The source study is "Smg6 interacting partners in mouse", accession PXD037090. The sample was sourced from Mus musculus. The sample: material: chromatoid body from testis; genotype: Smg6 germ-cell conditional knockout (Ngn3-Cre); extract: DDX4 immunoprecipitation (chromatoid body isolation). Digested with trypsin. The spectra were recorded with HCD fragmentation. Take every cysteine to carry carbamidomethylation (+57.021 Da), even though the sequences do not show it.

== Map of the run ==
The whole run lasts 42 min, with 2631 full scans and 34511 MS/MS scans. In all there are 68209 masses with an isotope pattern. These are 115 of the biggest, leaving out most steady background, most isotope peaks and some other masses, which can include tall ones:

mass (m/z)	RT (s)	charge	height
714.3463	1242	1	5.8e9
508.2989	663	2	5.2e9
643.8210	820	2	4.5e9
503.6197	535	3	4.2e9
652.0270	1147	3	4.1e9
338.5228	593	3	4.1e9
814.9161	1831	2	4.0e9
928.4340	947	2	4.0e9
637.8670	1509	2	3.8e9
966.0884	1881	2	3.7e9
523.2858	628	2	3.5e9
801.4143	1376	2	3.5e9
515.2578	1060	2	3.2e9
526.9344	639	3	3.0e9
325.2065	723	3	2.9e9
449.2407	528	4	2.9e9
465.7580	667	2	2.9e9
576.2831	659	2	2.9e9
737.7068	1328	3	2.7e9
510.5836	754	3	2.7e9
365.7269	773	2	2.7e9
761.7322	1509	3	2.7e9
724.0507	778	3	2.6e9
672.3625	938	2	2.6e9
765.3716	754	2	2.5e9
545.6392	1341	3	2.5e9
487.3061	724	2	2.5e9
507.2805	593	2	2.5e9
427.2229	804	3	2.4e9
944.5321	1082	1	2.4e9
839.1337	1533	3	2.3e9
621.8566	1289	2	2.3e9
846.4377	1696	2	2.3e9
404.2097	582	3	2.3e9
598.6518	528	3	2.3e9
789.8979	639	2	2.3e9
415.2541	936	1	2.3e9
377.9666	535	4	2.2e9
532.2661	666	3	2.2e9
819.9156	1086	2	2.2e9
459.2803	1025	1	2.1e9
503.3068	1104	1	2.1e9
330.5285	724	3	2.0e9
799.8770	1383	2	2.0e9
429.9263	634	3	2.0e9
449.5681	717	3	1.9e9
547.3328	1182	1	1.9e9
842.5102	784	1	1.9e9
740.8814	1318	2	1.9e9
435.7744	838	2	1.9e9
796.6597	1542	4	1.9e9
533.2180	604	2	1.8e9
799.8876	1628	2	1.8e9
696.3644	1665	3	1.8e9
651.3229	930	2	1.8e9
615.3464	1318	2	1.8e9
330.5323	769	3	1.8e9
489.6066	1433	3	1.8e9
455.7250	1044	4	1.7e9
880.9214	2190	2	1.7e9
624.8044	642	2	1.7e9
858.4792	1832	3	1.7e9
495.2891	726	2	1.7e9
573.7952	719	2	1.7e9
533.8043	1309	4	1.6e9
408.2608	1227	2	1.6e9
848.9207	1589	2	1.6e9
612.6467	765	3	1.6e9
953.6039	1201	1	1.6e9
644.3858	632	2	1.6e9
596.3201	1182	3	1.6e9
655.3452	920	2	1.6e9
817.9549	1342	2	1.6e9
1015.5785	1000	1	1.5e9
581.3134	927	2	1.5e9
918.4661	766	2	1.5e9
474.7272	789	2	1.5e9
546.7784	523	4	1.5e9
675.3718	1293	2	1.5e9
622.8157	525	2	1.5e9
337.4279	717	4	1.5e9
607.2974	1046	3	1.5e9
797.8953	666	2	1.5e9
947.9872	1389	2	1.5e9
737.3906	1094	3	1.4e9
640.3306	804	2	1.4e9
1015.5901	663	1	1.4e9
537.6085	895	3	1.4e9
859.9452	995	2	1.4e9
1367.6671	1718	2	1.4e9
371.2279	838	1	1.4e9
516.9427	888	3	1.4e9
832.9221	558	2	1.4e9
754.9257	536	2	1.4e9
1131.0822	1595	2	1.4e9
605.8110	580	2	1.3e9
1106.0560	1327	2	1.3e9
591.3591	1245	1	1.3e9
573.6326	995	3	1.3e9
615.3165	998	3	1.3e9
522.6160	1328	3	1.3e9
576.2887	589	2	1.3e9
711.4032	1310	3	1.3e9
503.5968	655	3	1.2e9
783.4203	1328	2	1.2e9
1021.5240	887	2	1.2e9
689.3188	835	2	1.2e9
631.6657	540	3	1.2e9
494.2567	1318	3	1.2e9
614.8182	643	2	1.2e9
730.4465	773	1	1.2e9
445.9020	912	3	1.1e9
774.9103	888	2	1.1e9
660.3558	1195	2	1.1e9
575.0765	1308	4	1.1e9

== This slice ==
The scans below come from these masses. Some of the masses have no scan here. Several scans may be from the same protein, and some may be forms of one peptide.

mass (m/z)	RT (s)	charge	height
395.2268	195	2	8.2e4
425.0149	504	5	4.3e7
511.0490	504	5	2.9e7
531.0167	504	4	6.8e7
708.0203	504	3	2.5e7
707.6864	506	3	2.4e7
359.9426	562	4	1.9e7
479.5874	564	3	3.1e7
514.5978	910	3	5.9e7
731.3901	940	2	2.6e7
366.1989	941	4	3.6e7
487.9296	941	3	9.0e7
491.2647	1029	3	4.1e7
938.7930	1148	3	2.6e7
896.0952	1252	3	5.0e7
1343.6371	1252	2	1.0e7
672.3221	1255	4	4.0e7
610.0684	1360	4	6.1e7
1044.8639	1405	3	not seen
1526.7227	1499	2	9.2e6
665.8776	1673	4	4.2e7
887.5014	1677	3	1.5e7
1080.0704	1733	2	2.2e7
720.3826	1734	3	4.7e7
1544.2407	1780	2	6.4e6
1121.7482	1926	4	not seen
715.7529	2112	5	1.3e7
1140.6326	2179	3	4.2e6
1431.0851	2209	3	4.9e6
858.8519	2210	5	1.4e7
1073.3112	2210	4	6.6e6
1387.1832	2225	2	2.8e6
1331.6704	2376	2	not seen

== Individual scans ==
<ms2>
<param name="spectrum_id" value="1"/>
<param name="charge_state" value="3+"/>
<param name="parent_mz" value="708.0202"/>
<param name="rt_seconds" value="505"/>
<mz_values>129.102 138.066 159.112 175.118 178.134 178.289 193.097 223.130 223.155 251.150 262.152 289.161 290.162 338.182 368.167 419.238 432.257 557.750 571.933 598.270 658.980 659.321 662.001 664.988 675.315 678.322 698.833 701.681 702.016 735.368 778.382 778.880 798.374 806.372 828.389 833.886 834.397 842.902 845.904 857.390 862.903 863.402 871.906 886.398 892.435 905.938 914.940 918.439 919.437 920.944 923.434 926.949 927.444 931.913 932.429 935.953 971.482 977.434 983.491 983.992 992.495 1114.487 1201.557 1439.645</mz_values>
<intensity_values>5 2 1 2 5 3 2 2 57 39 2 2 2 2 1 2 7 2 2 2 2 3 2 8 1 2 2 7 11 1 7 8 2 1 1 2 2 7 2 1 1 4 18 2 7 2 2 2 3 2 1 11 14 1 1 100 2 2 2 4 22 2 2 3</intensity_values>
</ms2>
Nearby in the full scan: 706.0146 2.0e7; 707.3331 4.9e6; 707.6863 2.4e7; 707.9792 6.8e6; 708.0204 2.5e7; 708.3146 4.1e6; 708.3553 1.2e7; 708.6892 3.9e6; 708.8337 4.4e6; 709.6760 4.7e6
Annotated peaks: 432.257 y(3) +REK | 678.322 y(11)++ | 778.382 y(13)++ +SL | 842.902 y(14)++ +E | 892.435 y(15)++ +V | 935.953 y(16)++ +S | 992.495 y(17)++ +I | 662.001 y(17)+++ | 251.150 b(2) +HI | 338.182 b(3) +S | 129.102 y(1)-H2O | 1201.557 y(10)-NH3 | 834.397 y(14)-NH3++ | 926.949 y(16)-H2O++ | 927.444 y(16)-NH3++ | 983.491 y(17)-H2O++ | 419.238 b(4)-H2O | 735.368 b(13)-H2O++ | 778.880 b(14)-H2O++ | 914.940 b(16)-NH3++ | 223.155 a(2) | 701.681 precursor-H2O+++ | 702.016 precursor-NH3+++ | 983.992 y(17)-H2O++ 13C
Peptide call: HISVESLHGNREQSDREK picked at isotope +1
Certainty: 0.90
From: RNA helicase (Ddx43, D3Z6P9)

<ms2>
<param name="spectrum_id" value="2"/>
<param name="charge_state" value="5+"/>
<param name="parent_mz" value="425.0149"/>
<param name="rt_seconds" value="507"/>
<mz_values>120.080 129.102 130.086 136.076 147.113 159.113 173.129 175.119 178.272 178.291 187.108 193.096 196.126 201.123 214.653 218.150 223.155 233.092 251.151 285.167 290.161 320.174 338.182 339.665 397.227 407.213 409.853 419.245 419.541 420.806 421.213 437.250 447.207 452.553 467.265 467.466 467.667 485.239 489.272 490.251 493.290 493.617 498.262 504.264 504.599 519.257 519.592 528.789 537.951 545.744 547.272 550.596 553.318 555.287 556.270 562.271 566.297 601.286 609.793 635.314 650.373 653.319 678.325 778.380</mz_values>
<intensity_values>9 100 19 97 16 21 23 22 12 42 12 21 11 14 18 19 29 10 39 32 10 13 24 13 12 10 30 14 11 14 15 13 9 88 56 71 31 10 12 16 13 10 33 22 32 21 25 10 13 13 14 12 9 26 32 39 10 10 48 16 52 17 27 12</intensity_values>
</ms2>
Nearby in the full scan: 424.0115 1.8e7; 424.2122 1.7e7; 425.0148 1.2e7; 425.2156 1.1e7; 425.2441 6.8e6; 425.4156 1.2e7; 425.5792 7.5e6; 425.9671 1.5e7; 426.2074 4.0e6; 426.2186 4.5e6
Annotated peaks: 147.113 y(1) +K | 609.793 y(10)++ | 678.325 y(11)++ +H | 452.553 y(11)+++ | 490.251 y(12)+++ +L | 778.380 y(13)++ +S | 519.257 y(13)+++ | 562.271 y(14)+++ +E | 251.151 b(2) +HI | 338.182 b(3) +S | 437.250 b(4) +V | 566.297 b(5) +E | 653.319 b(6) +S | 129.102 y(1)-H2O | 130.086 y(1)-NH3 | 601.286 y(10)-NH3++ | 320.174 b(3)-H2O | 419.245 b(4)-H2O | 635.314 b(6)-H2O | 223.155 a(2) | 519.592 y(13)+++ 13C
Peptide call: HISVESLHGNREQSDREK
Certainty: 0.90
From: RNA helicase (Ddx43, D3Z6P9)

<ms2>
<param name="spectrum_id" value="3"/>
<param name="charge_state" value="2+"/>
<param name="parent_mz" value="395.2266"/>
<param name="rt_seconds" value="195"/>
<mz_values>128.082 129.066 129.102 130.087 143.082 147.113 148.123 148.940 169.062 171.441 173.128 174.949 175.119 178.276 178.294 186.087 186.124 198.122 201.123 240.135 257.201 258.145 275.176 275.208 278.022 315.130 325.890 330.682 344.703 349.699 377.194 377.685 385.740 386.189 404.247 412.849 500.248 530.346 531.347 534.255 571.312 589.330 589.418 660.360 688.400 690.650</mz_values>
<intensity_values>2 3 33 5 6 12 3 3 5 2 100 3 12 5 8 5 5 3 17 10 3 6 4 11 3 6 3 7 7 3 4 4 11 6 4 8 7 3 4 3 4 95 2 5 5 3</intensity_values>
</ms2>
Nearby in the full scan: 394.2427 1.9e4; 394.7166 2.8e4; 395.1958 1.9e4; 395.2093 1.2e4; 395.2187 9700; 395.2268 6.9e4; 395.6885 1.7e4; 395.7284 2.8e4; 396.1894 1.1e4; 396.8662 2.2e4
Annotated peaks: 147.113 y(1) +K | 275.208 y(2) +K | 404.247 y(3) +E | 589.330 y(5) +GQ | 688.400 y(6) +V | 344.703 y(6)++ | 201.123 b(2) +TV | 258.145 b(3) +G | 129.102 y(1)-H2O | 130.087 y(1)-NH3 | 240.135 b(3)-H2O | 173.128 a(2) | 186.087 int GQ | 315.130 int GQE
Peptide call: TVGQEKK
Certainty: 0.99
From: Glutamine synthetase (Glul, P15105)

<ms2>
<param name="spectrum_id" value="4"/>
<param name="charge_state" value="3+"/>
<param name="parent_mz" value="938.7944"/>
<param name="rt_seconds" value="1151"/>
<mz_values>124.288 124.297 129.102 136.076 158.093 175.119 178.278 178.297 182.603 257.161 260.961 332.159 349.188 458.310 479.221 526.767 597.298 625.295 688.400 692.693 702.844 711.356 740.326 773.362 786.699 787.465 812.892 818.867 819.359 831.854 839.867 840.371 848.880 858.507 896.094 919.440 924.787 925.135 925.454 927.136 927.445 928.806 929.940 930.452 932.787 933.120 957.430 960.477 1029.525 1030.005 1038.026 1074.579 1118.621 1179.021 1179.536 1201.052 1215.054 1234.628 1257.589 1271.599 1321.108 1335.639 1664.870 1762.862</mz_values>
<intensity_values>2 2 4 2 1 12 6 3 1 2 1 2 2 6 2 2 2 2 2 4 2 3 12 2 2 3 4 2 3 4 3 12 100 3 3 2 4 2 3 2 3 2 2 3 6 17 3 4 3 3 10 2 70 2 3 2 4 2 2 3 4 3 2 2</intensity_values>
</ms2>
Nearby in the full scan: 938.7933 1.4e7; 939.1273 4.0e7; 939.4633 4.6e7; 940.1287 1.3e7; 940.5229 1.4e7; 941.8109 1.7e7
Annotated peaks: 175.119 y(1) +R | 458.310 y(4) +AIV | 688.400 y(6) +TE | 787.465 y(7) +V | 858.507 y(8) +A | 1118.621 y(10) +PY | 1762.862 y(16) | 1038.026 y(18)++ +RR | 896.094 y(23)+++ | 349.188 b(3) +KGY | 625.295 b(5) +FE | 740.326 b(6) +D | 526.767 b(8)++ +RR | 711.356 b(12)++ | 848.880 b(14)++ +CD | 158.093 y(1)-NH3 | 257.161 y(2)-NH3 | 1029.525 y(18)-NH3++ | 332.159 b(3)-NH3 | 702.844 b(12)-NH3++ | 839.867 b(14)-H2O++ | 840.371 b(14)-NH3++ | 932.787 precursor-H2O+++ | 933.120 precursor-NH3+++ | 136.076 imm Y
Peptide call: KGYFEDRRPSANCDPYAVTEAIVR
Certainty: 0.90
From: Glutamine synthetase (Glul, P15105)

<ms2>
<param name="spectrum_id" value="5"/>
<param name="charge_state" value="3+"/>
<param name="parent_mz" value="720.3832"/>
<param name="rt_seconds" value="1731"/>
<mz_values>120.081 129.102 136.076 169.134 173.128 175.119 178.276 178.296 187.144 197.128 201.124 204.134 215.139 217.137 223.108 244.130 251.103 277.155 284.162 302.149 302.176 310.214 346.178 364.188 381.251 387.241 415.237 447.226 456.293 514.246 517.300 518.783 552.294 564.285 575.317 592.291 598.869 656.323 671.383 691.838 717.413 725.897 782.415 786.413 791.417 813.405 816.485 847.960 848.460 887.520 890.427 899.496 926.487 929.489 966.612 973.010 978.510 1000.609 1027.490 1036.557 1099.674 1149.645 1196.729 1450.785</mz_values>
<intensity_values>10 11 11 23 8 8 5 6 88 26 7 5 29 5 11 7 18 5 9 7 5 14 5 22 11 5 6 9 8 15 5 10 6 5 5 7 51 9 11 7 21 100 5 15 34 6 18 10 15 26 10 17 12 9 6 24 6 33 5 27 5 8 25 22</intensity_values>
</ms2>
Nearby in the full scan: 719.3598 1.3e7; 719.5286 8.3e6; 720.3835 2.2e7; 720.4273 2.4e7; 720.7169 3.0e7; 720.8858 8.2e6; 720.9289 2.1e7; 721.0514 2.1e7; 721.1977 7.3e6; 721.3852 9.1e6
Annotated peaks: 175.119 y(1) +R | 456.293 y(4) +PLA | 671.383 y(6) +SQ | 786.413 y(7) +D | 899.496 y(8) +L | 1036.557 y(9) +H | 518.783 y(9)++ | 1149.645 y(10) +I | 575.317 y(10)++ | 1450.785 y(13) +PGF | 725.897 y(13)++ | 791.417 y(14)++ +M | 847.960 y(15)++ +L | 929.489 y(16)++ +Y | 973.010 y(17)++ +S | 215.139 b(2) +TL | 302.176 b(3) +S | 782.415 y(14)-H2O++ | 197.128 b(2)-H2O | 284.162 b(3)-H2O | 447.226 b(4)-H2O | 187.144 a(2) | 173.128 int LS-CO | 201.124 int LS | 223.108 int SY-CO | 251.103 int SY | 277.155 int YL | 302.149 int PGF | 346.178 int LSY-H2O | 364.188 int LSY | 415.237 int PGFI | 552.294 int PGFIH | 120.081 imm F | 136.076 imm Y | 848.460 y(15)++ 13C
Peptide call: TLSYLMPGFIHLDSQPLAR
Certainty: 0.99
From: RNA helicase (Ddx43, D3Z6P9)

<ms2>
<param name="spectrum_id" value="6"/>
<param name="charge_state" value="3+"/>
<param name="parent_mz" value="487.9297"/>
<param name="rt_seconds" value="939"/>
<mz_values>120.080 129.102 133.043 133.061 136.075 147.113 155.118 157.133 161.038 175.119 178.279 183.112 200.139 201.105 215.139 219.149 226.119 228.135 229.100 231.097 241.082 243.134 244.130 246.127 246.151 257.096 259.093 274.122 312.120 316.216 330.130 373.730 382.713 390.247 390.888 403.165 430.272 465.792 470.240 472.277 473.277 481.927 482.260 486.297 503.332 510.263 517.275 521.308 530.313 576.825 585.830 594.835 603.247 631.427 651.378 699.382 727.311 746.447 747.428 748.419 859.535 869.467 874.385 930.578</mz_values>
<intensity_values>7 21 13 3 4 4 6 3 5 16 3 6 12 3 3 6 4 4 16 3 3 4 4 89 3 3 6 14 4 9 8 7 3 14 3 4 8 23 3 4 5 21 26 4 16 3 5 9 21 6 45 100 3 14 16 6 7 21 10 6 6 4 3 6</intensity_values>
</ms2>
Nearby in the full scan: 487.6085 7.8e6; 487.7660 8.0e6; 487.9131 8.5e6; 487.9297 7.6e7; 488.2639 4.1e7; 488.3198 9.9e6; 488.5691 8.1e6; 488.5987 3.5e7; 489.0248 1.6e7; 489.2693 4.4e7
Annotated peaks: 175.119 y(1) +R | 390.247 y(3) +SK | 503.332 y(4) +L | 631.427 y(5) +K | 316.216 y(5)++ | 746.447 y(6) +D | 373.730 y(6)++ | 859.535 y(7) +I | 430.272 y(7)++ | 930.578 y(8) +A | 465.792 y(8)++ | 530.313 y(9)++ +E | 594.835 y(10)++ +E | 651.378 y(11)++ +I | 274.122 b(2) +CI | 403.165 b(3) +E | 603.247 b(5) +EA | 521.308 y(9)-H2O++ | 585.830 y(10)-H2O++ | 133.043 a(1) | 246.127 a(2) | 481.927 precursor-H2O+++ | 482.260 precursor-NH3+++ | 215.139 int IE-CO | 231.097 int EE-CO | 241.082 int EE-H2O | 243.134 int IE | 244.130 int DK | 259.093 int EE | 312.120 int EEA-H2O | 330.130 int EEA
Peptide call: CIEEAIDKLSKR
Certainty: 0.99
From: Glutamine synthetase (Glul, P15105)

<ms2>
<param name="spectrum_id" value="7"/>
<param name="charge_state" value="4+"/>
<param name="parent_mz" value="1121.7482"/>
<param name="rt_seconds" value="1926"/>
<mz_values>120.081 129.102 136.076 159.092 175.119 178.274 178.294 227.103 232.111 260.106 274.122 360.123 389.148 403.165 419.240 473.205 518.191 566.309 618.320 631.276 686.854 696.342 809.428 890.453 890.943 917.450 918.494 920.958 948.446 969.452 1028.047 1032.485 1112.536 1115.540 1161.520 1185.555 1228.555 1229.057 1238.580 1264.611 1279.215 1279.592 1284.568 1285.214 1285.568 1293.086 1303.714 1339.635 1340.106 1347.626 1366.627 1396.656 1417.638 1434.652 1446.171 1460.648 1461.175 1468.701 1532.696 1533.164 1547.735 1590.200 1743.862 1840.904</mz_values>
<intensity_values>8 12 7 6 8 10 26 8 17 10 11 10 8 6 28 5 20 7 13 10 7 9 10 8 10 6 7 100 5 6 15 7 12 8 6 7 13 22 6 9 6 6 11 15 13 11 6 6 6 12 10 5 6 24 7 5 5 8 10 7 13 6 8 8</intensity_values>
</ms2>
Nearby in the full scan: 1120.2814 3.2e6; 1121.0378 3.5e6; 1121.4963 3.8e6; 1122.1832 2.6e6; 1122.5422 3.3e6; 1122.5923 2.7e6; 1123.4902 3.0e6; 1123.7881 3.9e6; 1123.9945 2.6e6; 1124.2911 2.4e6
Annotated peaks: 175.119 y(1) +R | 419.240 y(3) +PF | 618.320 y(10)++ | 686.854 y(11)++ +H | 890.453 y(14)++ +MYL | 1185.555 y(20)++ | 1229.057 y(21)++ +S | 1293.086 y(22)++ +Q | 1366.627 y(23)++ +F | 1460.648 y(25)++ +ST | 1532.696 y(27)++ +GS | 1590.200 y(28)++ +D | 260.106 b(2) +CV | 389.148 b(3) +E | 518.191 b(4) +E | 631.276 b(5) +L | 1284.568 y(22)-NH3++ | 232.111 a(2) | 120.081 imm F | 136.076 imm Y | 159.092 imm W
Peptide call: CVEELPEWNFDGSSTFQSEGSN(+0.98)SDMYLHPVAMFRDPFR picked at isotope +1
Certainty: 0.75
Next best: CVEELPEWNFDGSSTFQ(+0.98)SEGSNSDMYLHPVAMFRDPFR picked at isotope +1 - 0.10
From: Glutamine synthetase (Glul, P15105)

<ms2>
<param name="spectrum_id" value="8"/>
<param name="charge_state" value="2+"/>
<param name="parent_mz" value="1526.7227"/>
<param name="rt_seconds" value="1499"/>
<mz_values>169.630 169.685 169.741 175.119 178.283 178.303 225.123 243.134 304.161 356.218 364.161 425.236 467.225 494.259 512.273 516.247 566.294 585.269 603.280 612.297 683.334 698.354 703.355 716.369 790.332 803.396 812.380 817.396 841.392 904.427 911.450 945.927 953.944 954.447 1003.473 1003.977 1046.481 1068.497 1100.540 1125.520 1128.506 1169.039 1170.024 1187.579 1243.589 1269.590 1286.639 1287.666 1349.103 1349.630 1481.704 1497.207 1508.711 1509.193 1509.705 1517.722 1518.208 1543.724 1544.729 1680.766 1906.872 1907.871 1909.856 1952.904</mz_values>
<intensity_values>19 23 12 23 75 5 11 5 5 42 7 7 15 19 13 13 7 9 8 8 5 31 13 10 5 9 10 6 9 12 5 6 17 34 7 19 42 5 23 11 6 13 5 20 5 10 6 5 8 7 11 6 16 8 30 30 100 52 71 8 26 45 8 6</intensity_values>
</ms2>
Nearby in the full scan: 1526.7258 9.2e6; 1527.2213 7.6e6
Annotated peaks: 175.119 y(1) +R | 304.161 y(2) +E | 467.225 y(3) +Y | 566.294 y(4) +V | 703.355 y(5) +H | 817.396 y(6) +N | 904.427 y(7) +S | 1100.540 y(9) +PV | 1187.579 y(10) +S | 1286.639 y(11) +V | 1543.724 y(13) +PC | 1680.766 y(14) +H | 1906.872 y(16) +PE | 953.944 y(16)++ | 1003.473 y(17)++ +V | 1243.589 b(11) | 1509.705 b(13) +EH | 1952.904 b(17) | 1481.704 a(13) | 1517.722 precursor-H2O++ | 1518.208 precursor-NH3++ | 364.161 int PEH | 954.447 y(16)++ 13C | 1544.729 y(13) 13C | 1907.871 y(16) 13C
Peptide call: (+43.01)-SLICSISNEVPEHPCVSPVSNHVYER
Certainty: 0.40
From: Pre-mRNA-processing factor 19 (Prpf19, Q99KP6), if the peptide is right

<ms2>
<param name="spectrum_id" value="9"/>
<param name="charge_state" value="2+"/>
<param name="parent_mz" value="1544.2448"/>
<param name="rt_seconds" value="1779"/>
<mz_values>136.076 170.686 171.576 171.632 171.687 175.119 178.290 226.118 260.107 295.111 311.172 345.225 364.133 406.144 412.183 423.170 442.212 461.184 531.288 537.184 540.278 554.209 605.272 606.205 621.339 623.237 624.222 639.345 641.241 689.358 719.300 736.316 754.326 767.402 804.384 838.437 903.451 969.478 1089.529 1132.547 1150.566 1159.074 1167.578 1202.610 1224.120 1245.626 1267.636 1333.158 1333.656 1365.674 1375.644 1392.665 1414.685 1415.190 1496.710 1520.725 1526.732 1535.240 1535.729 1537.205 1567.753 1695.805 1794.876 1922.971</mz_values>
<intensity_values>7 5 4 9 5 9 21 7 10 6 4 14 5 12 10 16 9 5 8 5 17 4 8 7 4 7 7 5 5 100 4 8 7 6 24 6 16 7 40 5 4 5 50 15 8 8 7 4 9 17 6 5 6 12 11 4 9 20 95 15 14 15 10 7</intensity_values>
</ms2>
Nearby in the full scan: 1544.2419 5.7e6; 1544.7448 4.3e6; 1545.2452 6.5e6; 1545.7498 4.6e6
Annotated peaks: 175.119 y(1) +R | 345.225 y(3) +GL | 531.288 y(5) +GE | 689.358 y(7) +GT | 804.384 y(8) +D | 903.451 y(9) +V | 1089.529 y(10) +W | 1202.610 y(11) +I | 1365.674 y(12) +Y | 1496.710 y(13) +M | 1567.753 y(14) +A | 1695.805 y(15) +Q | 1794.876 y(16) +V | 1922.971 y(17) +K | 1167.578 y(21)++ | 1224.120 y(22)++ +L | 1267.636 y(23)++ +S | 1333.158 y(24)++ +M | 1414.685 y(25)++ +Y | 260.107 b(2) +QM | 423.170 b(3) +Y | 554.209 b(4) +M | 641.241 b(5) +S | 754.326 b(6) +L | 1392.665 b(12) | 1520.725 b(13) +Q | 1159.074 y(21)-NH3++ | 406.144 b(3)-NH3 | 537.184 b(4)-NH3 | 623.237 b(5)-H2O | 736.316 b(6)-H2O | 1375.644 b(12)-NH3 | 1535.240 precursor-H2O++ | 1535.729 precursor-NH3++ | 226.118 int PQ | 295.111 int MY | 412.183 int PQGE | 540.278 int PQGEK | 639.345 int PQGEKV | 136.076 imm Y | 1333.656 y(24)++ 13C | 1415.190 y(25)++ 13C
Peptide call: QMYMSLPQGEKVQAMYIWVDGTGEGLR
Certainty: 0.99
From: Glutamine synthetase (Glul, P15105)

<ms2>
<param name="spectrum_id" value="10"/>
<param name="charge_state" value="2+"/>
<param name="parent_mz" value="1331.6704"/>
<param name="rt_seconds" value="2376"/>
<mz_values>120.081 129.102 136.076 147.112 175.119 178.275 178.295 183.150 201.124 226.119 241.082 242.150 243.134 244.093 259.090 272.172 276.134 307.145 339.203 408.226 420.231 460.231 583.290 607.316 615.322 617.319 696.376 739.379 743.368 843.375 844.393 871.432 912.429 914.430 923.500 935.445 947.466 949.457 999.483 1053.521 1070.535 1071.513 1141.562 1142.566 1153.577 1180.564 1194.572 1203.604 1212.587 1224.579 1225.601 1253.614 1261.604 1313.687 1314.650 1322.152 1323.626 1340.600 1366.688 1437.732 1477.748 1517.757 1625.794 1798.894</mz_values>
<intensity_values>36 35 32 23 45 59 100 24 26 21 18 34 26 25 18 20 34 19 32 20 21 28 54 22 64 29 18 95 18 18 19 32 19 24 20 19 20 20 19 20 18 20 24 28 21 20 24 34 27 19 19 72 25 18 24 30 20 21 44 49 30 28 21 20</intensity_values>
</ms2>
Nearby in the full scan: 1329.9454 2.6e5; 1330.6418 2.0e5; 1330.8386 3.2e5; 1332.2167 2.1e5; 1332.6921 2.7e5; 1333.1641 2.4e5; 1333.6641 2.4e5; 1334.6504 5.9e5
Annotated peaks: 147.112 y(1) +K | 307.145 y(2) +C | 420.231 y(3) +I | 583.290 y(4) +Y | 696.376 y(5) +I | 923.500 y(7) +VQ | 1253.614 y(11) | 1366.688 y(12) +L | 1437.732 y(13) +A | 201.124 b(2) +SL | 949.457 b(9) | 1225.601 b(11) +YL | 129.102 y(1)-H2O | 242.150 int ALG | 120.081 imm F | 136.076 imm Y
Peptide call: SLIFDQSGTYLALGGTDVQIYICK
Certainty: 0.90
From: Pre-mRNA-processing factor 19 (Prpf19, Q99KP6)

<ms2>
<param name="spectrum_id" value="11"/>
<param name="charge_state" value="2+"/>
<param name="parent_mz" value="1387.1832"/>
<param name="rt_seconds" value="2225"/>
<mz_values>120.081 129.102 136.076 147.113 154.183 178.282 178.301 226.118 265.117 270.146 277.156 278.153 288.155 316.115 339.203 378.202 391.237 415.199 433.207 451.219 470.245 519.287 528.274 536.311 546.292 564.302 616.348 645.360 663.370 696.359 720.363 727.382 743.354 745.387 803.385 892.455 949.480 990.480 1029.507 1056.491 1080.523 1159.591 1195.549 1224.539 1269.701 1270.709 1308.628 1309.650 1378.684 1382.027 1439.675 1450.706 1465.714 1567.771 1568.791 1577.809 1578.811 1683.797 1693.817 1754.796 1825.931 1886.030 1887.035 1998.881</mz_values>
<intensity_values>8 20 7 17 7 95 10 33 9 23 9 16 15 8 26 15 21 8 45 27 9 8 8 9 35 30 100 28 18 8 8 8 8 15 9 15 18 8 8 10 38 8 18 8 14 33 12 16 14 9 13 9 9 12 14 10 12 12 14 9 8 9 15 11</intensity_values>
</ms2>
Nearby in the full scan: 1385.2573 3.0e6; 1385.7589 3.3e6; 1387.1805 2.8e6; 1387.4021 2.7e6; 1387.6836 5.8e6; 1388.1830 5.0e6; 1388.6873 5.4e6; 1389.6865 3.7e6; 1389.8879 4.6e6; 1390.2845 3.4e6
Annotated peaks: 147.113 y(1) +K | 278.153 y(2) +M | 391.237 y(3) +I | 519.287 y(4) +Q | 616.348 y(5) +P | 745.387 y(6) +E | 892.455 y(7) +F | 949.480 y(8) +G | 1080.523 y(9) +M | 1195.549 y(10) +D | 1308.628 y(11) +L | 1439.675 y(12) +M | 1567.771 y(13) +K | 288.155 b(3) +SVT | 451.219 b(4) +Y | 564.302 b(5) +L | 663.370 b(6) +V | 1465.714 b(13) | 1578.811 b(14) +L | 1693.817 b(15) +D | 129.102 y(1)-H2O | 727.382 y(6)-H2O | 270.146 b(3)-H2O | 433.207 b(4)-H2O | 546.292 b(5)-H2O | 645.360 b(6)-H2O | 536.311 a(5) | 226.118 int PQ | 265.117 int TY | 277.156 int YL | 316.115 int DEA | 339.203 int PQI | 378.202 int TYL | 470.245 int PQIM | 120.081 imm F | 136.076 imm Y
Peptide call: SVTYLVLDEADKMLDMGFEPQIMK
Certainty: 0.99
From: RNA helicase (Ddx43, D3Z6P9)

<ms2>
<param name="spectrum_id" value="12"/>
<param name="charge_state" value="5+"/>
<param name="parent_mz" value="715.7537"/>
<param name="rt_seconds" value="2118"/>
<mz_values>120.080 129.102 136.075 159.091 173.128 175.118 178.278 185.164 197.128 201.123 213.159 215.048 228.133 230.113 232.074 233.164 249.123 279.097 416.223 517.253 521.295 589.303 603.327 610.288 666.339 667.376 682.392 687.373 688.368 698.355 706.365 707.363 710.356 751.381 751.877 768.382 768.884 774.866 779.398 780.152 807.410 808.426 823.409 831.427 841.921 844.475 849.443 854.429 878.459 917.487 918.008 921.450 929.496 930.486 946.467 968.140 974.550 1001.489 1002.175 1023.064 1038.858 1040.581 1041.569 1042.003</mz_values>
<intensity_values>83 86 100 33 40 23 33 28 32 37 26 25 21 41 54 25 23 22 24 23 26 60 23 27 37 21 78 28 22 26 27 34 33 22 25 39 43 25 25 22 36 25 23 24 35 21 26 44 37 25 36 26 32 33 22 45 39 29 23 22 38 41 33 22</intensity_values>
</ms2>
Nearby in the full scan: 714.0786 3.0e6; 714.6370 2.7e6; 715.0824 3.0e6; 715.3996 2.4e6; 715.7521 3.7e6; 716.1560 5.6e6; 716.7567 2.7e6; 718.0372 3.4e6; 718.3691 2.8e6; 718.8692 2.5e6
Annotated peaks: 175.118 y(1) +R | 589.303 y(6) | 416.223 y(8)++ +NK | 946.467 y(9) +D | 517.253 y(10)++ +S | 610.288 y(12)++ +AD | 774.866 y(15)++ +ESL | 968.140 y(26)+++ | 1038.858 y(28)+++ +LV | 232.074 b(2) +AC | 136.075 imm Y
Peptide call: ACTQLVDNLVEHILKYEESLADSDNKGVNSGR
Certainty: 0.90
From: Nipped-B-like protein (Nipbl, Q6KCD5)

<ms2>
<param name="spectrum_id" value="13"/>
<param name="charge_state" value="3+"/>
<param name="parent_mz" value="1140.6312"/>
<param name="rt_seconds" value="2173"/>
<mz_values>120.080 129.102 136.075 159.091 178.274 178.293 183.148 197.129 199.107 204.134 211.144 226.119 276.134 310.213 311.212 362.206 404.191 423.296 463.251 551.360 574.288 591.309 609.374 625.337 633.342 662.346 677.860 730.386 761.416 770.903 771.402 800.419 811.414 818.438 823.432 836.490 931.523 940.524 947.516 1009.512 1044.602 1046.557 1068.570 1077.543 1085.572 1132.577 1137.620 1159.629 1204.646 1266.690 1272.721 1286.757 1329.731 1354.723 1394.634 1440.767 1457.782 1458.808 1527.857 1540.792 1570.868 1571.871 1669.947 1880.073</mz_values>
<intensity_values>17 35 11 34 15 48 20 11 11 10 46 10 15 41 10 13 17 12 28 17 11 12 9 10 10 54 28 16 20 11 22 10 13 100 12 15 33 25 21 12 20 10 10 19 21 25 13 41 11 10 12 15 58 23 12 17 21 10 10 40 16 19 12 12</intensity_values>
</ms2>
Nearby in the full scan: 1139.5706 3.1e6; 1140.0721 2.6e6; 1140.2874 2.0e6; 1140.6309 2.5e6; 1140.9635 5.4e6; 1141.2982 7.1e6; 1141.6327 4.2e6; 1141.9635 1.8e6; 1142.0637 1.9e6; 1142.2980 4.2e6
Annotated peaks: 204.134 y(2) +GK | 362.206 y(4) +GT | 463.251 y(5) +T | 591.309 y(6) +Q | 662.346 y(7) +A | 761.416 y(8) +V | 818.438 y(9) +G | 931.523 y(10) +I | 1044.602 y(11) +L | 1159.629 y(12) +D | 1272.721 y(13) +I | 1329.731 y(14) +G | 1457.782 y(15) +Q | 1570.868 y(16) +L | 1669.947 y(17) +V | 1880.073 y(19) +PI | 276.134 b(3) +AGF | 404.191 b(4) +Q | 730.386 b(7) +KPT | 940.524 b(9) +PI | 1068.570 b(10) +Q | 1354.723 b(13) +SQA | 677.860 b(13)++ | 1540.792 b(14) +W | 770.903 b(14)++ | 129.102 y(1)-H2O | 574.288 y(6)-NH3 | 800.419 y(9)-H2O | 1440.767 y(15)-NH3 | 1137.620 b(11)-H2O | 633.342 b(12)-H2O++ | 183.148 int PI-CO | 199.107 int PT | 211.144 int PI | 310.213 int PIV | 423.296 int PIVL | 120.080 imm F | 159.091 imm W | 1571.871 y(16) 13C
Peptide call: AGFQKPTPIQSQAWPIVLQGIDLIGVAQTGTGK
Certainty: 0.99
From: RNA helicase (Ddx43, D3Z6P9)

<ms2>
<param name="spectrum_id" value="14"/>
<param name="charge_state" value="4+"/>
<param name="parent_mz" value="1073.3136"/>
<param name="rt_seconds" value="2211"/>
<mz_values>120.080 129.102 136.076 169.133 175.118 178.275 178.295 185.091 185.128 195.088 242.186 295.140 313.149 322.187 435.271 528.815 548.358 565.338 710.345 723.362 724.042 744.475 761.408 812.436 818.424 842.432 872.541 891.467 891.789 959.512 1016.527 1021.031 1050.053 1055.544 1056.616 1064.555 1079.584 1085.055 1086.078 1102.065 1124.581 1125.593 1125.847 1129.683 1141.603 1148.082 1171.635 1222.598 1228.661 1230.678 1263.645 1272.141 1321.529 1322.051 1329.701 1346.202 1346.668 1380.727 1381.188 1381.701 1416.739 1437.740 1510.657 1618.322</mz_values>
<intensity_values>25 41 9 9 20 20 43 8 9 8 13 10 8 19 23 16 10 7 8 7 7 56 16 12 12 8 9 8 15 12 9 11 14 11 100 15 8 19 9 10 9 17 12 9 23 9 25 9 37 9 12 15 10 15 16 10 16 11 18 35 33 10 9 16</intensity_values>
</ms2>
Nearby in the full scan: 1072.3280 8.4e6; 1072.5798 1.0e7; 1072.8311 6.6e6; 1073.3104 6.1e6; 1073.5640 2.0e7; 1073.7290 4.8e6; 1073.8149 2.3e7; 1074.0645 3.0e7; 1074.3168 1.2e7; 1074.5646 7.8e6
Annotated peaks: 175.118 y(1) +R | 322.187 y(2) +F | 435.271 y(3) +L | 548.358 y(4) +L | 744.475 y(6) +PV | 872.541 y(7) +Q | 1056.616 y(9) +PS | 528.815 y(9)++ | 1171.635 y(10) +D | 1228.661 y(11) +G | 1329.701 y(12) +T | 1416.739 y(13) +S | 242.186 b(2) +LK | 1129.683 b(10) | 565.338 b(10)++ | 1085.055 b(20)++ | 1141.603 b(21)++ +L | 761.408 b(21)+++ | 1272.141 b(23)++ +CT | 1381.188 b(25)++ +FA | 1437.740 b(26)++ +L | 959.512 b(18)-NH3++ | 1263.645 b(23)-NH3++ | 185.091 int PS | 185.128 int LA | 295.140 int PSQ-H2O | 313.149 int PSQ | 120.080 imm F | 136.076 imm Y | 1381.701 b(25)++ 13C
Peptide call: LKPEGLHQLLAGFEDKSAYALCTFALSTGDPSQPVLLFR
Certainty: 0.90
From: Inosine triphosphate pyrophosphatase (Itpa, Q9D892)

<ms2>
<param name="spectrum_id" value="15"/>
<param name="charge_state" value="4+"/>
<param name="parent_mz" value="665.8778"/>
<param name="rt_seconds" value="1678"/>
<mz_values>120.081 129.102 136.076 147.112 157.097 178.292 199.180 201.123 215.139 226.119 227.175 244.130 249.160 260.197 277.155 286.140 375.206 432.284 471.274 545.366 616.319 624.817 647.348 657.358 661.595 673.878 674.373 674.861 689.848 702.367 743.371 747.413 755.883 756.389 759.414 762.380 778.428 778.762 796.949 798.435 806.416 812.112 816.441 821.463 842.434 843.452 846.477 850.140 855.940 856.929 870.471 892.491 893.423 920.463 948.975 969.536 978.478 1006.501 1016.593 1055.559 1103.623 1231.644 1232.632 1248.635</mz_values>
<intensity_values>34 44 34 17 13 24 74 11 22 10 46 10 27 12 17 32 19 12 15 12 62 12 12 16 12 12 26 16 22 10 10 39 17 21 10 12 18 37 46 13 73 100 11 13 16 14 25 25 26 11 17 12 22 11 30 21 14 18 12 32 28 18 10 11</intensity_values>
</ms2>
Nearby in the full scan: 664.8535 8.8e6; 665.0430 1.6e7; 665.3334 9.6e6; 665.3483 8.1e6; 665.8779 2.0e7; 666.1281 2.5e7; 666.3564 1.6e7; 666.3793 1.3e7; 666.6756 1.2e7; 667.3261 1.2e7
Annotated peaks: 147.112 y(1) +K | 260.197 y(2) +L | 432.284 y(4) +AT | 545.366 y(5) +L | 1016.593 y(9) | 1103.623 y(10) +S | 673.878 y(12)++ +DK | 747.413 y(13)++ +F | 796.949 y(14)++ +V | 846.477 y(15)++ +V | 759.414 y(21)+++ | 778.428 y(22)+++ +G | 812.112 y(23)+++ +T | 227.175 b(2) +IL | 870.471 b(9) | 969.536 b(10) +V | 129.102 y(1)-H2O | 199.180 a(2) | 120.081 imm F | 778.762 y(22)+++ 13C
Peptide call: ILTGGADKNVVVFDKSTEQILATLK
Certainty: 0.99
From: Pre-mRNA-processing factor 19 (Prpf19, Q99KP6)

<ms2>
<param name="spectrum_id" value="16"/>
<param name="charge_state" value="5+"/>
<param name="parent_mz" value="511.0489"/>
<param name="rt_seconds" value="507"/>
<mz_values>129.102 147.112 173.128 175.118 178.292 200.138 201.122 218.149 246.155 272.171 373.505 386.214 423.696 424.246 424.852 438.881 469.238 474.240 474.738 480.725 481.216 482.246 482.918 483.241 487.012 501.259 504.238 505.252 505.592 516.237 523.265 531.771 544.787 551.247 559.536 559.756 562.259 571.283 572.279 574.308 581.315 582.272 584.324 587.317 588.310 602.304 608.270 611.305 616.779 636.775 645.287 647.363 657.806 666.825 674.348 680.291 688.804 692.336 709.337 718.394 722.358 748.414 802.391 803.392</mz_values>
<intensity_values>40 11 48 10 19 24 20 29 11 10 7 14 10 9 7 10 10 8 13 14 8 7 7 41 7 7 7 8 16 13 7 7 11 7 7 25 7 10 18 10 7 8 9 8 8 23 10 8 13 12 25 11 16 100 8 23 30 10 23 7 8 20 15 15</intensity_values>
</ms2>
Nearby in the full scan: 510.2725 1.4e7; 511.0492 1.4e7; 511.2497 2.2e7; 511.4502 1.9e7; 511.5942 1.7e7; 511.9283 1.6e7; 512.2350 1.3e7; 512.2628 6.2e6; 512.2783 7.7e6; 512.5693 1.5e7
Annotated peaks: 175.118 y(1) +R | 272.171 y(2) +P | 386.214 y(3) +N | 572.279 y(5) +AD | 709.337 y(6) +H | 423.696 y(7)++ +H | 480.725 y(8)++ +N | 516.237 y(9)++ +A | 559.756 y(10)++ +S | 373.505 y(10)+++ | 616.779 y(11)++ +N | 645.287 y(12)++ +G | 688.804 y(13)++ +S | 722.358 b(6) | 483.241 b(9)++ +VSG | 531.771 b(10)++ +P | 588.310 b(11)++ +L | 551.247 y(10)-NH3++ | 608.270 y(11)-NH3++ | 636.775 y(12)-NH3++ | 680.291 y(13)-NH3++ | 474.240 b(9)-H2O++ | 200.138 a(2) | 469.238 int PLSGN
Peptide call: NIHDNKVSGPLSGNSANHHADNPR
Certainty: 0.99
From: Nipped-B-like protein (Nipbl, Q6KCD5)

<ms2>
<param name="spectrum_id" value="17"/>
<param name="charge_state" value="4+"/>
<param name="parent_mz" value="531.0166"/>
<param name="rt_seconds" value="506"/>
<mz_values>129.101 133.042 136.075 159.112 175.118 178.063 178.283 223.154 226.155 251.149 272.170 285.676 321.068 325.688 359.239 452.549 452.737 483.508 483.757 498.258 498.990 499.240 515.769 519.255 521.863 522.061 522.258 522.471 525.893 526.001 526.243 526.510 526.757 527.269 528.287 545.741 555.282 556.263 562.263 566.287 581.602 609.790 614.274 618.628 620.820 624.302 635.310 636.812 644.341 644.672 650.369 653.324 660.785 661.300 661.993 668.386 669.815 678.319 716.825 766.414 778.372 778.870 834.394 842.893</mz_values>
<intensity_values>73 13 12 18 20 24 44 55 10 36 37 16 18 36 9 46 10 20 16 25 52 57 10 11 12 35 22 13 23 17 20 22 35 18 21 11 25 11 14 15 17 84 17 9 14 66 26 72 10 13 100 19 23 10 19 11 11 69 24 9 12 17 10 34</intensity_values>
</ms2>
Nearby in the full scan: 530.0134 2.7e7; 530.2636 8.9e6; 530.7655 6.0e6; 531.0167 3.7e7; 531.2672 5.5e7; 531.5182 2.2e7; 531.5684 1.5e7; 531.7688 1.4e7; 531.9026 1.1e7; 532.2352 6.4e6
The same neutral mass as scan 2, in a different charge state and at about the same time. The peaks in common include scan 2's b(5), b(6), y(10)++, y(11)++, y(11)+++, y(13)++, y(13)+++ and y(14)+++.
Annotated peaks: 609.790 y(10)++ | 678.319 y(11)++ +H | 452.549 y(11)+++ | 778.372 y(13)++ +SL | 519.255 y(13)+++ | 842.893 y(14)++ +E | 562.263 y(14)+++ | 624.302 y(16)+++ +SV | 661.993 y(17)+++ +I | 251.149 b(2) +HI | 566.287 b(5) +SVE | 653.324 b(6) +S | 766.414 b(7) +L | 129.101 y(1)-H2O | 669.815 y(11)-NH3++ | 834.394 y(14)-NH3++ | 635.310 b(6)-H2O | 778.870 b(14)-H2O++ | 223.154 a(2) | 526.510 precursor-H2O++++ | 526.757 precursor-NH3++++
Peptide call: HISVESLHGNREQSDREK
Certainty: 0.90
From: RNA helicase (Ddx43, D3Z6P9)

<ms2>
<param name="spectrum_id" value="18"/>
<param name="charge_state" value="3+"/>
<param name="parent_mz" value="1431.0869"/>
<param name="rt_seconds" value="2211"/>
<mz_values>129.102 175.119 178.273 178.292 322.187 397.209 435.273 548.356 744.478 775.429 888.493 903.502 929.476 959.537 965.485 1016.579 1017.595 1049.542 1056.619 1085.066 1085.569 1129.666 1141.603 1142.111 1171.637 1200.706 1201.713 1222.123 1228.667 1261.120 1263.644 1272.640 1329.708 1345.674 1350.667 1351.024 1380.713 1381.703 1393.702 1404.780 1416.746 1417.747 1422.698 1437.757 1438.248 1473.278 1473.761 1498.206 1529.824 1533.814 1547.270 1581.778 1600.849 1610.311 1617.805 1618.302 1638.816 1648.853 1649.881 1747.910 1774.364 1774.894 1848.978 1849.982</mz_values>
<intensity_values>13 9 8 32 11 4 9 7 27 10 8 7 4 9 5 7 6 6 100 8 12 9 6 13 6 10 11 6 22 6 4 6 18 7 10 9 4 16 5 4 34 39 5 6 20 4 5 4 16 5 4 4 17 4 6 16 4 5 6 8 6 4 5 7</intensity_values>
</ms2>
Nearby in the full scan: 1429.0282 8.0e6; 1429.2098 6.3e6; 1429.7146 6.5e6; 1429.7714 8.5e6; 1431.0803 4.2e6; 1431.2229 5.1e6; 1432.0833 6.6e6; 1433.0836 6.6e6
Annotated peaks: 175.119 y(1) +R | 322.187 y(2) +F | 435.273 y(3) +L | 548.356 y(4) +L | 744.478 y(6) +PV | 1056.619 y(9) +PSQ | 1171.637 y(10) +D | 1228.667 y(11) +G | 1329.708 y(12) +T | 1416.746 y(13) +S | 1529.824 y(14) +L | 1600.849 y(15) +A | 1747.910 y(16) +F | 1848.978 y(17) +T | 903.502 b(8) | 1016.579 b(9) +L | 1129.666 b(10) +L | 1200.706 b(11) +A | 1404.780 b(13) +GF | 1533.814 b(14) +E | 1648.853 b(15) +D | 1049.542 b(19)++ | 1085.066 b(20)++ +A | 1141.603 b(21)++ +L | 1345.674 b(24)++ +CTF | 1437.757 b(26)++ +AL | 1617.805 b(30)++ | 1263.644 b(23)-NH3++ | 397.209 int PEGL | 1085.569 b(20)++ 13C | 1142.111 b(21)++ 13C | 1201.713 b(11) 13C | 1417.747 y(13) 13C | 1438.248 b(26)++ 13C | 1618.302 b(30)++ 13C | 1849.982 y(17) 13C
Peptide call: LKPEGLHQLLAGFEDKSAYALCTFALSTGDPSQPVLLFR picked at isotope +1
Certainty: 0.98
From: Inosine triphosphate pyrophosphatase (Itpa, Q9D892)

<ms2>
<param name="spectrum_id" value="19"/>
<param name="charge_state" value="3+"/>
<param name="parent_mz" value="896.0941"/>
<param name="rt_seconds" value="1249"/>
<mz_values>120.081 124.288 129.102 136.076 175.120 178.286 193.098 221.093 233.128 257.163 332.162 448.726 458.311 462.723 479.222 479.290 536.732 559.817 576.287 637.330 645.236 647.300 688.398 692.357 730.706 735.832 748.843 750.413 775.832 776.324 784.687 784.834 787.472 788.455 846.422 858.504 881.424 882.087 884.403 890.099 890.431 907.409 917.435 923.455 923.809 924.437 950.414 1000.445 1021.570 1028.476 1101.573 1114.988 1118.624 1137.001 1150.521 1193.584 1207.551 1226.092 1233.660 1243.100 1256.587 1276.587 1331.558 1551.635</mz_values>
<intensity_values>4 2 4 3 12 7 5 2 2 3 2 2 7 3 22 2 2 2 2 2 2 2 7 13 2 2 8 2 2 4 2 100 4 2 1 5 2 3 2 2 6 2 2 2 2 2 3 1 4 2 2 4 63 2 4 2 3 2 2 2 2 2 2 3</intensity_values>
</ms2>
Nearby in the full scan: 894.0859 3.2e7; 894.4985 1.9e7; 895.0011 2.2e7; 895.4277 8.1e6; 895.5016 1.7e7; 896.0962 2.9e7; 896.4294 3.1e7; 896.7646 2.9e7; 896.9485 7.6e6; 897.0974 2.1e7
Against scan 4, the neutral mass is about 128.10 Da lighter. The peaks in common include scan 4's y(1), y(4), y(6), y(7), y(8) and y(10). Moved by the same mass, divided by the ion's charge: that scan's b(3) to 221.093 (b(2) here), b(8)++ to 462.723 (b(7)++ here), b(12)++ to 647.300 (b(11)++ here), b(14)++ to 784.834 (b(13)++ here).
Annotated peaks: 175.120 y(1) +R | 458.311 y(4) +AIV | 688.398 y(6) +TE | 787.472 y(7) +V | 858.504 y(8) +A | 1021.570 y(9) +Y | 1118.624 y(10) +P | 559.817 y(10)++ | 1233.660 y(11) +D | 221.093 b(2) +GY | 924.437 b(7) | 462.723 b(7)++ | 647.300 b(11)++ | 784.834 b(13)++ +CD | 950.414 b(16)++ +PYA | 1114.988 b(19)++ +VTE | 1150.521 b(20)++ +A | 1256.587 b(22)++ +IV | 257.163 y(2)-NH3 | 907.409 b(7)-NH3 | 1276.587 b(11)-NH3 | 1551.635 b(13)-NH3 | 775.832 b(13)-H2O++ | 776.324 b(13)-NH3++ | 193.098 a(2) | 890.099 precursor-H2O+++ | 890.431 precursor-NH3+++ | 332.162 int PYA | 645.236 int PSANCD | 120.081 imm F | 136.076 imm Y
Peptide call: GYFEDRRPSANCDPYAVTEAIVR
Certainty: 0.99
From: Glutamine synthetase (Glul, P15105)

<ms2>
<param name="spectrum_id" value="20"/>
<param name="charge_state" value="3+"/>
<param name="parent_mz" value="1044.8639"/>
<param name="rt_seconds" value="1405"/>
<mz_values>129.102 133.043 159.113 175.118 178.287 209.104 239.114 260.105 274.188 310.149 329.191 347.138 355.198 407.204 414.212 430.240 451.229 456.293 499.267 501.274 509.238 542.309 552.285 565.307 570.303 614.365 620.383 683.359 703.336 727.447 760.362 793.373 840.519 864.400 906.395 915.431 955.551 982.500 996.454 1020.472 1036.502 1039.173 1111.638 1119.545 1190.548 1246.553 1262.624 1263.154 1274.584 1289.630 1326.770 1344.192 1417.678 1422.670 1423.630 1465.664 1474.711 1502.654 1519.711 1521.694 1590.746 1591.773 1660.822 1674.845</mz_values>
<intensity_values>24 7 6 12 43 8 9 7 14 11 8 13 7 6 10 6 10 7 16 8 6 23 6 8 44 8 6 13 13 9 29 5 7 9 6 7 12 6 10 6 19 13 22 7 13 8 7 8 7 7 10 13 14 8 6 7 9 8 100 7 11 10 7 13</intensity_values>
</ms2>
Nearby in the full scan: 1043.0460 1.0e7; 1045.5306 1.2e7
Annotated peaks: 175.118 y(1) +R | 329.191 y(3) +PG | 430.240 y(4) +T | 501.274 y(5) +A | 614.365 y(6) +I | 727.447 y(7) +I | 840.519 y(8) +I | 955.551 y(9) +D | 1111.638 y(11) +GV | 620.383 y(12)++ +K | 1326.770 y(13) +S | 1344.192 y(26)++ | 347.138 b(3) +SVC | 159.113 a(2) | 1039.173 precursor-NH3+++ | 133.043 imm C(cam)
Peptide call: SVCVYGGGDRDGQIQDVSKGVDIIIATPGR
Certainty: 0.90
From: RNA helicase (Ddx43, D3Z6P9)

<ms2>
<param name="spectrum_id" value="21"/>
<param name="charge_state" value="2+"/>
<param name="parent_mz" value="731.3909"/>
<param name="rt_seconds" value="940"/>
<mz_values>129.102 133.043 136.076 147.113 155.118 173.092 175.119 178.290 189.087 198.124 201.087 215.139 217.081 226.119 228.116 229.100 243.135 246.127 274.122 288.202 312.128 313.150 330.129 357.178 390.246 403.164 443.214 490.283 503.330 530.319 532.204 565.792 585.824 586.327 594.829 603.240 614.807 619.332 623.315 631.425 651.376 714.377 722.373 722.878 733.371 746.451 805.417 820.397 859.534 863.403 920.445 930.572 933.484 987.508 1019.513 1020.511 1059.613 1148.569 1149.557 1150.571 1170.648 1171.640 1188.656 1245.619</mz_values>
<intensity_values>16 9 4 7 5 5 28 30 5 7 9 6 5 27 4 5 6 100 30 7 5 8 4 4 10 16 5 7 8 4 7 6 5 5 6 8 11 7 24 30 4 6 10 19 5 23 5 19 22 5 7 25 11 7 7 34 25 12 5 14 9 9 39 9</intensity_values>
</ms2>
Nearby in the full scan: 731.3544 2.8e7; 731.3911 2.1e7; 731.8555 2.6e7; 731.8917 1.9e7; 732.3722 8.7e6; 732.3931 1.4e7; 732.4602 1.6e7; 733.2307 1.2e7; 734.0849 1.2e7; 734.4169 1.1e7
Same neutral mass as scan 6, at another charge and at about the same time. Recurring here: scan 6's y(3), y(4), y(5), y(6), y(7), y(8), y(10)++ and y(11)++.
Annotated peaks: 175.119 y(1) +R | 390.246 y(3) +SK | 503.330 y(4) +L | 631.425 y(5) +K | 746.451 y(6) +D | 859.534 y(7) +I | 930.572 y(8) +A | 1059.613 y(9) +E | 1188.656 y(10) +E | 594.829 y(10)++ | 651.376 y(11)++ +I | 274.122 b(2) +CI | 403.164 b(3) +E | 532.204 b(4) +E | 603.240 b(5) +A | 1170.648 y(10)-H2O | 1171.640 y(10)-NH3 | 585.824 y(10)-H2O++ | 133.043 a(1) | 246.127 a(2) | 722.878 precursor-NH3++ | 173.092 int EA-CO | 201.087 int EA | 215.139 int IE-CO | 243.135 int IE | 330.129 int EEA | 443.214 int IEEA | 586.327 y(10)-H2O++ 13C
Peptide call: CIEEAIDKLSKR
Certainty: 0.99
From: Glutamine synthetase (Glul, P15105)
Looks chimeric with: SEPQSLSNEALMR, 2+, precursor 731.36. Ions: 217.081 b(2) | 490.283 y(4) | 820.397 y(7) | 933.484 y(8) | 1020.511 y(9) | 1148.569 y(10) | 1245.619 y(11)

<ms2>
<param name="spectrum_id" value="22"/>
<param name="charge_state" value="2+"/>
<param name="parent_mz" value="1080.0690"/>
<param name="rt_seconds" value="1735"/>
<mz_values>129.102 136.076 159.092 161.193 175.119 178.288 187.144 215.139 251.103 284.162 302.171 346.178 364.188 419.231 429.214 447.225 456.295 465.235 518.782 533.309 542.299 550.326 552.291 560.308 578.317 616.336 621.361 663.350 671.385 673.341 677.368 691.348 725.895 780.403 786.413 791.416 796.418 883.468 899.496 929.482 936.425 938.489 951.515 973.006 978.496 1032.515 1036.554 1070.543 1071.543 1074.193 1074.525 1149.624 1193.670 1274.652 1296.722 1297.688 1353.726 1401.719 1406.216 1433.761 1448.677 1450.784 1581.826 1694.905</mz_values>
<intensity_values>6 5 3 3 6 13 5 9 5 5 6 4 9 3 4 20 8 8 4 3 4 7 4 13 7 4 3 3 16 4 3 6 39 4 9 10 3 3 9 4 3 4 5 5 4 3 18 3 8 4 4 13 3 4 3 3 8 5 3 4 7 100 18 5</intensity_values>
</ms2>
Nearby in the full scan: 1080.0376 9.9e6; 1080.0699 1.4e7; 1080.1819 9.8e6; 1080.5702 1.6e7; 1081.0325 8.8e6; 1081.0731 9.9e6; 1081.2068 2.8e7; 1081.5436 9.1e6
The same neutral mass as scan 5, at another charge and at about the same time. Shared peaks include scan 5's y(8), y(9), y(9)++, y(13), y(13)++, y(14)++, y(16)++ and y(17)++.
Annotated peaks: 175.119 y(1) +R | 456.295 y(4) +PLA | 671.385 y(6) +SQ | 786.413 y(7) +D | 899.496 y(8) +L | 1036.554 y(9) +H | 518.782 y(9)++ | 1353.726 y(12) +GFI | 677.368 y(12)++ | 1450.784 y(13) +P | 725.895 y(13)++ | 1581.826 y(14) +M | 791.416 y(14)++ | 1694.905 y(15) +L | 929.482 y(16)++ +Y | 973.006 y(17)++ +S | 215.139 b(2) +TL | 302.171 b(3) +S | 465.235 b(4) +Y | 578.317 b(5) +L | 1433.761 y(13)-NH3 | 284.162 b(3)-H2O | 447.225 b(4)-H2O | 560.308 b(5)-H2O | 691.348 b(6)-H2O | 187.144 a(2) | 550.326 a(5) | 251.103 int SY | 346.178 int LSY-H2O | 364.188 int LSY | 552.291 int PGFIH | 136.076 imm Y
Peptide call: TLSYLMPGFIHLDSQPLAR
Certainty: 0.99
From: RNA helicase (Ddx43, D3Z6P9)

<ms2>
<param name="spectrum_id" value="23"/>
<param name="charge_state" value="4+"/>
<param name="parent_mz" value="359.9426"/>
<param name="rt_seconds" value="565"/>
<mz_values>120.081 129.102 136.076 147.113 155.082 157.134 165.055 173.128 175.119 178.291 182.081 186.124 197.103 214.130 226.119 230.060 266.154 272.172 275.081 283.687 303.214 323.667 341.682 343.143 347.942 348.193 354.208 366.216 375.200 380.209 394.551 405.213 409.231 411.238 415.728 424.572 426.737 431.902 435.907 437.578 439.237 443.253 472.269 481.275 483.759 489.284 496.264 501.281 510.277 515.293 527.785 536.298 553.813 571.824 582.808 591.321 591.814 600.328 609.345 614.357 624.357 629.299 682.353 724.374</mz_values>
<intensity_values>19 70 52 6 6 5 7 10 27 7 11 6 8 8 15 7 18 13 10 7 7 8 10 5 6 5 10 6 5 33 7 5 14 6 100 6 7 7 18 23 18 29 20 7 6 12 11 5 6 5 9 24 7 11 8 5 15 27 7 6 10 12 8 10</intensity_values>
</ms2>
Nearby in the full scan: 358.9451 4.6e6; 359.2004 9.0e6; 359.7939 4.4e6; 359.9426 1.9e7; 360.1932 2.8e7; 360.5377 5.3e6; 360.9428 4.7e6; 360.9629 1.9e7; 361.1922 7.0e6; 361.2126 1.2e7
Annotated peaks: 182.081 y(1) +Y | 682.353 y(5) | 341.682 y(5)++ | 435.907 y(11)+++ | 439.237 y(3)-H2O | 120.081 imm F | 136.076 imm Y
Peptide call: MGRPQGKPQKFY
Certainty: 0.90
From: RNA helicase (Ddx43, D3Z6P9)

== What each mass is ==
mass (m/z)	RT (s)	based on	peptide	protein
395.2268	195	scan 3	TVGQEKK	Glul
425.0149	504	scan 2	HISVESLHGNREQSDREK	Ddx43
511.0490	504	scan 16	NIHDNKVSGPLSGNSANHHADNPR	Nipbl
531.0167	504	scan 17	HISVESLHGNREQSDREK	Ddx43
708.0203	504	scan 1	HISVESLHGNREQSDREK picked at isotope +1	Ddx43
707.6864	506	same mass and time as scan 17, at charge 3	HISVESLHGNREQSDREK	Ddx43
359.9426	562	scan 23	MGRPQGKPQKFY	Ddx43
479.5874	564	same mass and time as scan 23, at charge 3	MGRPQGKPQKFY	Ddx43
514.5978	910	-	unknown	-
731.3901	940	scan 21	CIEEAIDKLSKR	Glul
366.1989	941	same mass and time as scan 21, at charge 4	CIEEAIDKLSKR	Glul
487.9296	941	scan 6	CIEEAIDKLSKR	Glul
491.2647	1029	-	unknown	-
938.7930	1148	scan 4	KGYFEDRRPSANCDPYAVTEAIVR	Glul
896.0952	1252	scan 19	GYFEDRRPSANCDPYAVTEAIVR	Glul
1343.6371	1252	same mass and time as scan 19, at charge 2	GYFEDRRPSANCDPYAVTEAIVR	Glul
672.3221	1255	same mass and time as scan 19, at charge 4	GYFEDRRPSANCDPYAVTEAIVR	Glul
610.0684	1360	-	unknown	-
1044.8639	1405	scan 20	SVCVYGGGDRDGQIQDVSKGVDIIIATPGR	Ddx43
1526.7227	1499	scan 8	(+43.01)-SLICSISNEVPEHPCVSPVSNHVYER (only a guess)	Prpf19, if the peptide is right
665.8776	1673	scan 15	ILTGGADKNVVVFDKSTEQILATLK	Prpf19
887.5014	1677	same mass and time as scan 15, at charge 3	ILTGGADKNVVVFDKSTEQILATLK	Prpf19
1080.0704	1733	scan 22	TLSYLMPGFIHLDSQPLAR	Ddx43
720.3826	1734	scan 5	TLSYLMPGFIHLDSQPLAR	Ddx43
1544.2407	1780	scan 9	QMYMSLPQGEKVQAMYIWVDGTGEGLR	Glul
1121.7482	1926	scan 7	CVEELPEWNFDGSSTFQSEGSN(+0.98)SDMYLHPVAMFRDPFR picked at isotope +1 (uncertain)	Glul
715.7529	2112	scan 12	ACTQLVDNLVEHILKYEESLADSDNKGVNSGR	Nipbl
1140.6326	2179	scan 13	AGFQKPTPIQSQAWPIVLQGIDLIGVAQTGTGK	Ddx43
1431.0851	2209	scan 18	LKPEGLHQLLAGFEDKSAYALCTFALSTGDPSQPVLLFR picked at isotope +1	Itpa
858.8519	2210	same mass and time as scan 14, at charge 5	LKPEGLHQLLAGFEDKSAYALCTFALSTGDPSQPVLLFR	Itpa
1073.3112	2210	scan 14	LKPEGLHQLLAGFEDKSAYALCTFALSTGDPSQPVLLFR	Itpa
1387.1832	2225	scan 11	SVTYLVLDEADKMLDMGFEPQIMK	Ddx43
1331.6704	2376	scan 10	SLIFDQSGTYLALGGTDVQIYICK	Prpf19

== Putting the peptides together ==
- Scans 1, 2, 5, 11, 13, 17, 20, 22 and 23: 6 peptides of RNA helicase (Ddx43, D3Z6P9). These scans cover residues 258-309, 344-373, 387-410, 509-526 and 635-646 of its 646 residues.
- Scans 3, 4, 6, 7, 9, 19 and 21: 6 peptides of Glutamine synthetase (Glul, P15105). These scans cover residues 15-41, 53-90, 269-280 and 328-357 of its 373 residues.
- Scans 10 and 15: 2 peptides of Pre-mRNA-processing factor 19 (Prpf19, Q99KP6). These scans cover residues 237-261 and 440-463 of its 504 residues. Scan 8 may belong here too.
- Scans 12 and 16: 2 peptides of Nipped-B-like protein (Nipbl, Q6KCD5). These scans cover residues 217-240 and 1964-1995 of its 2798 residues.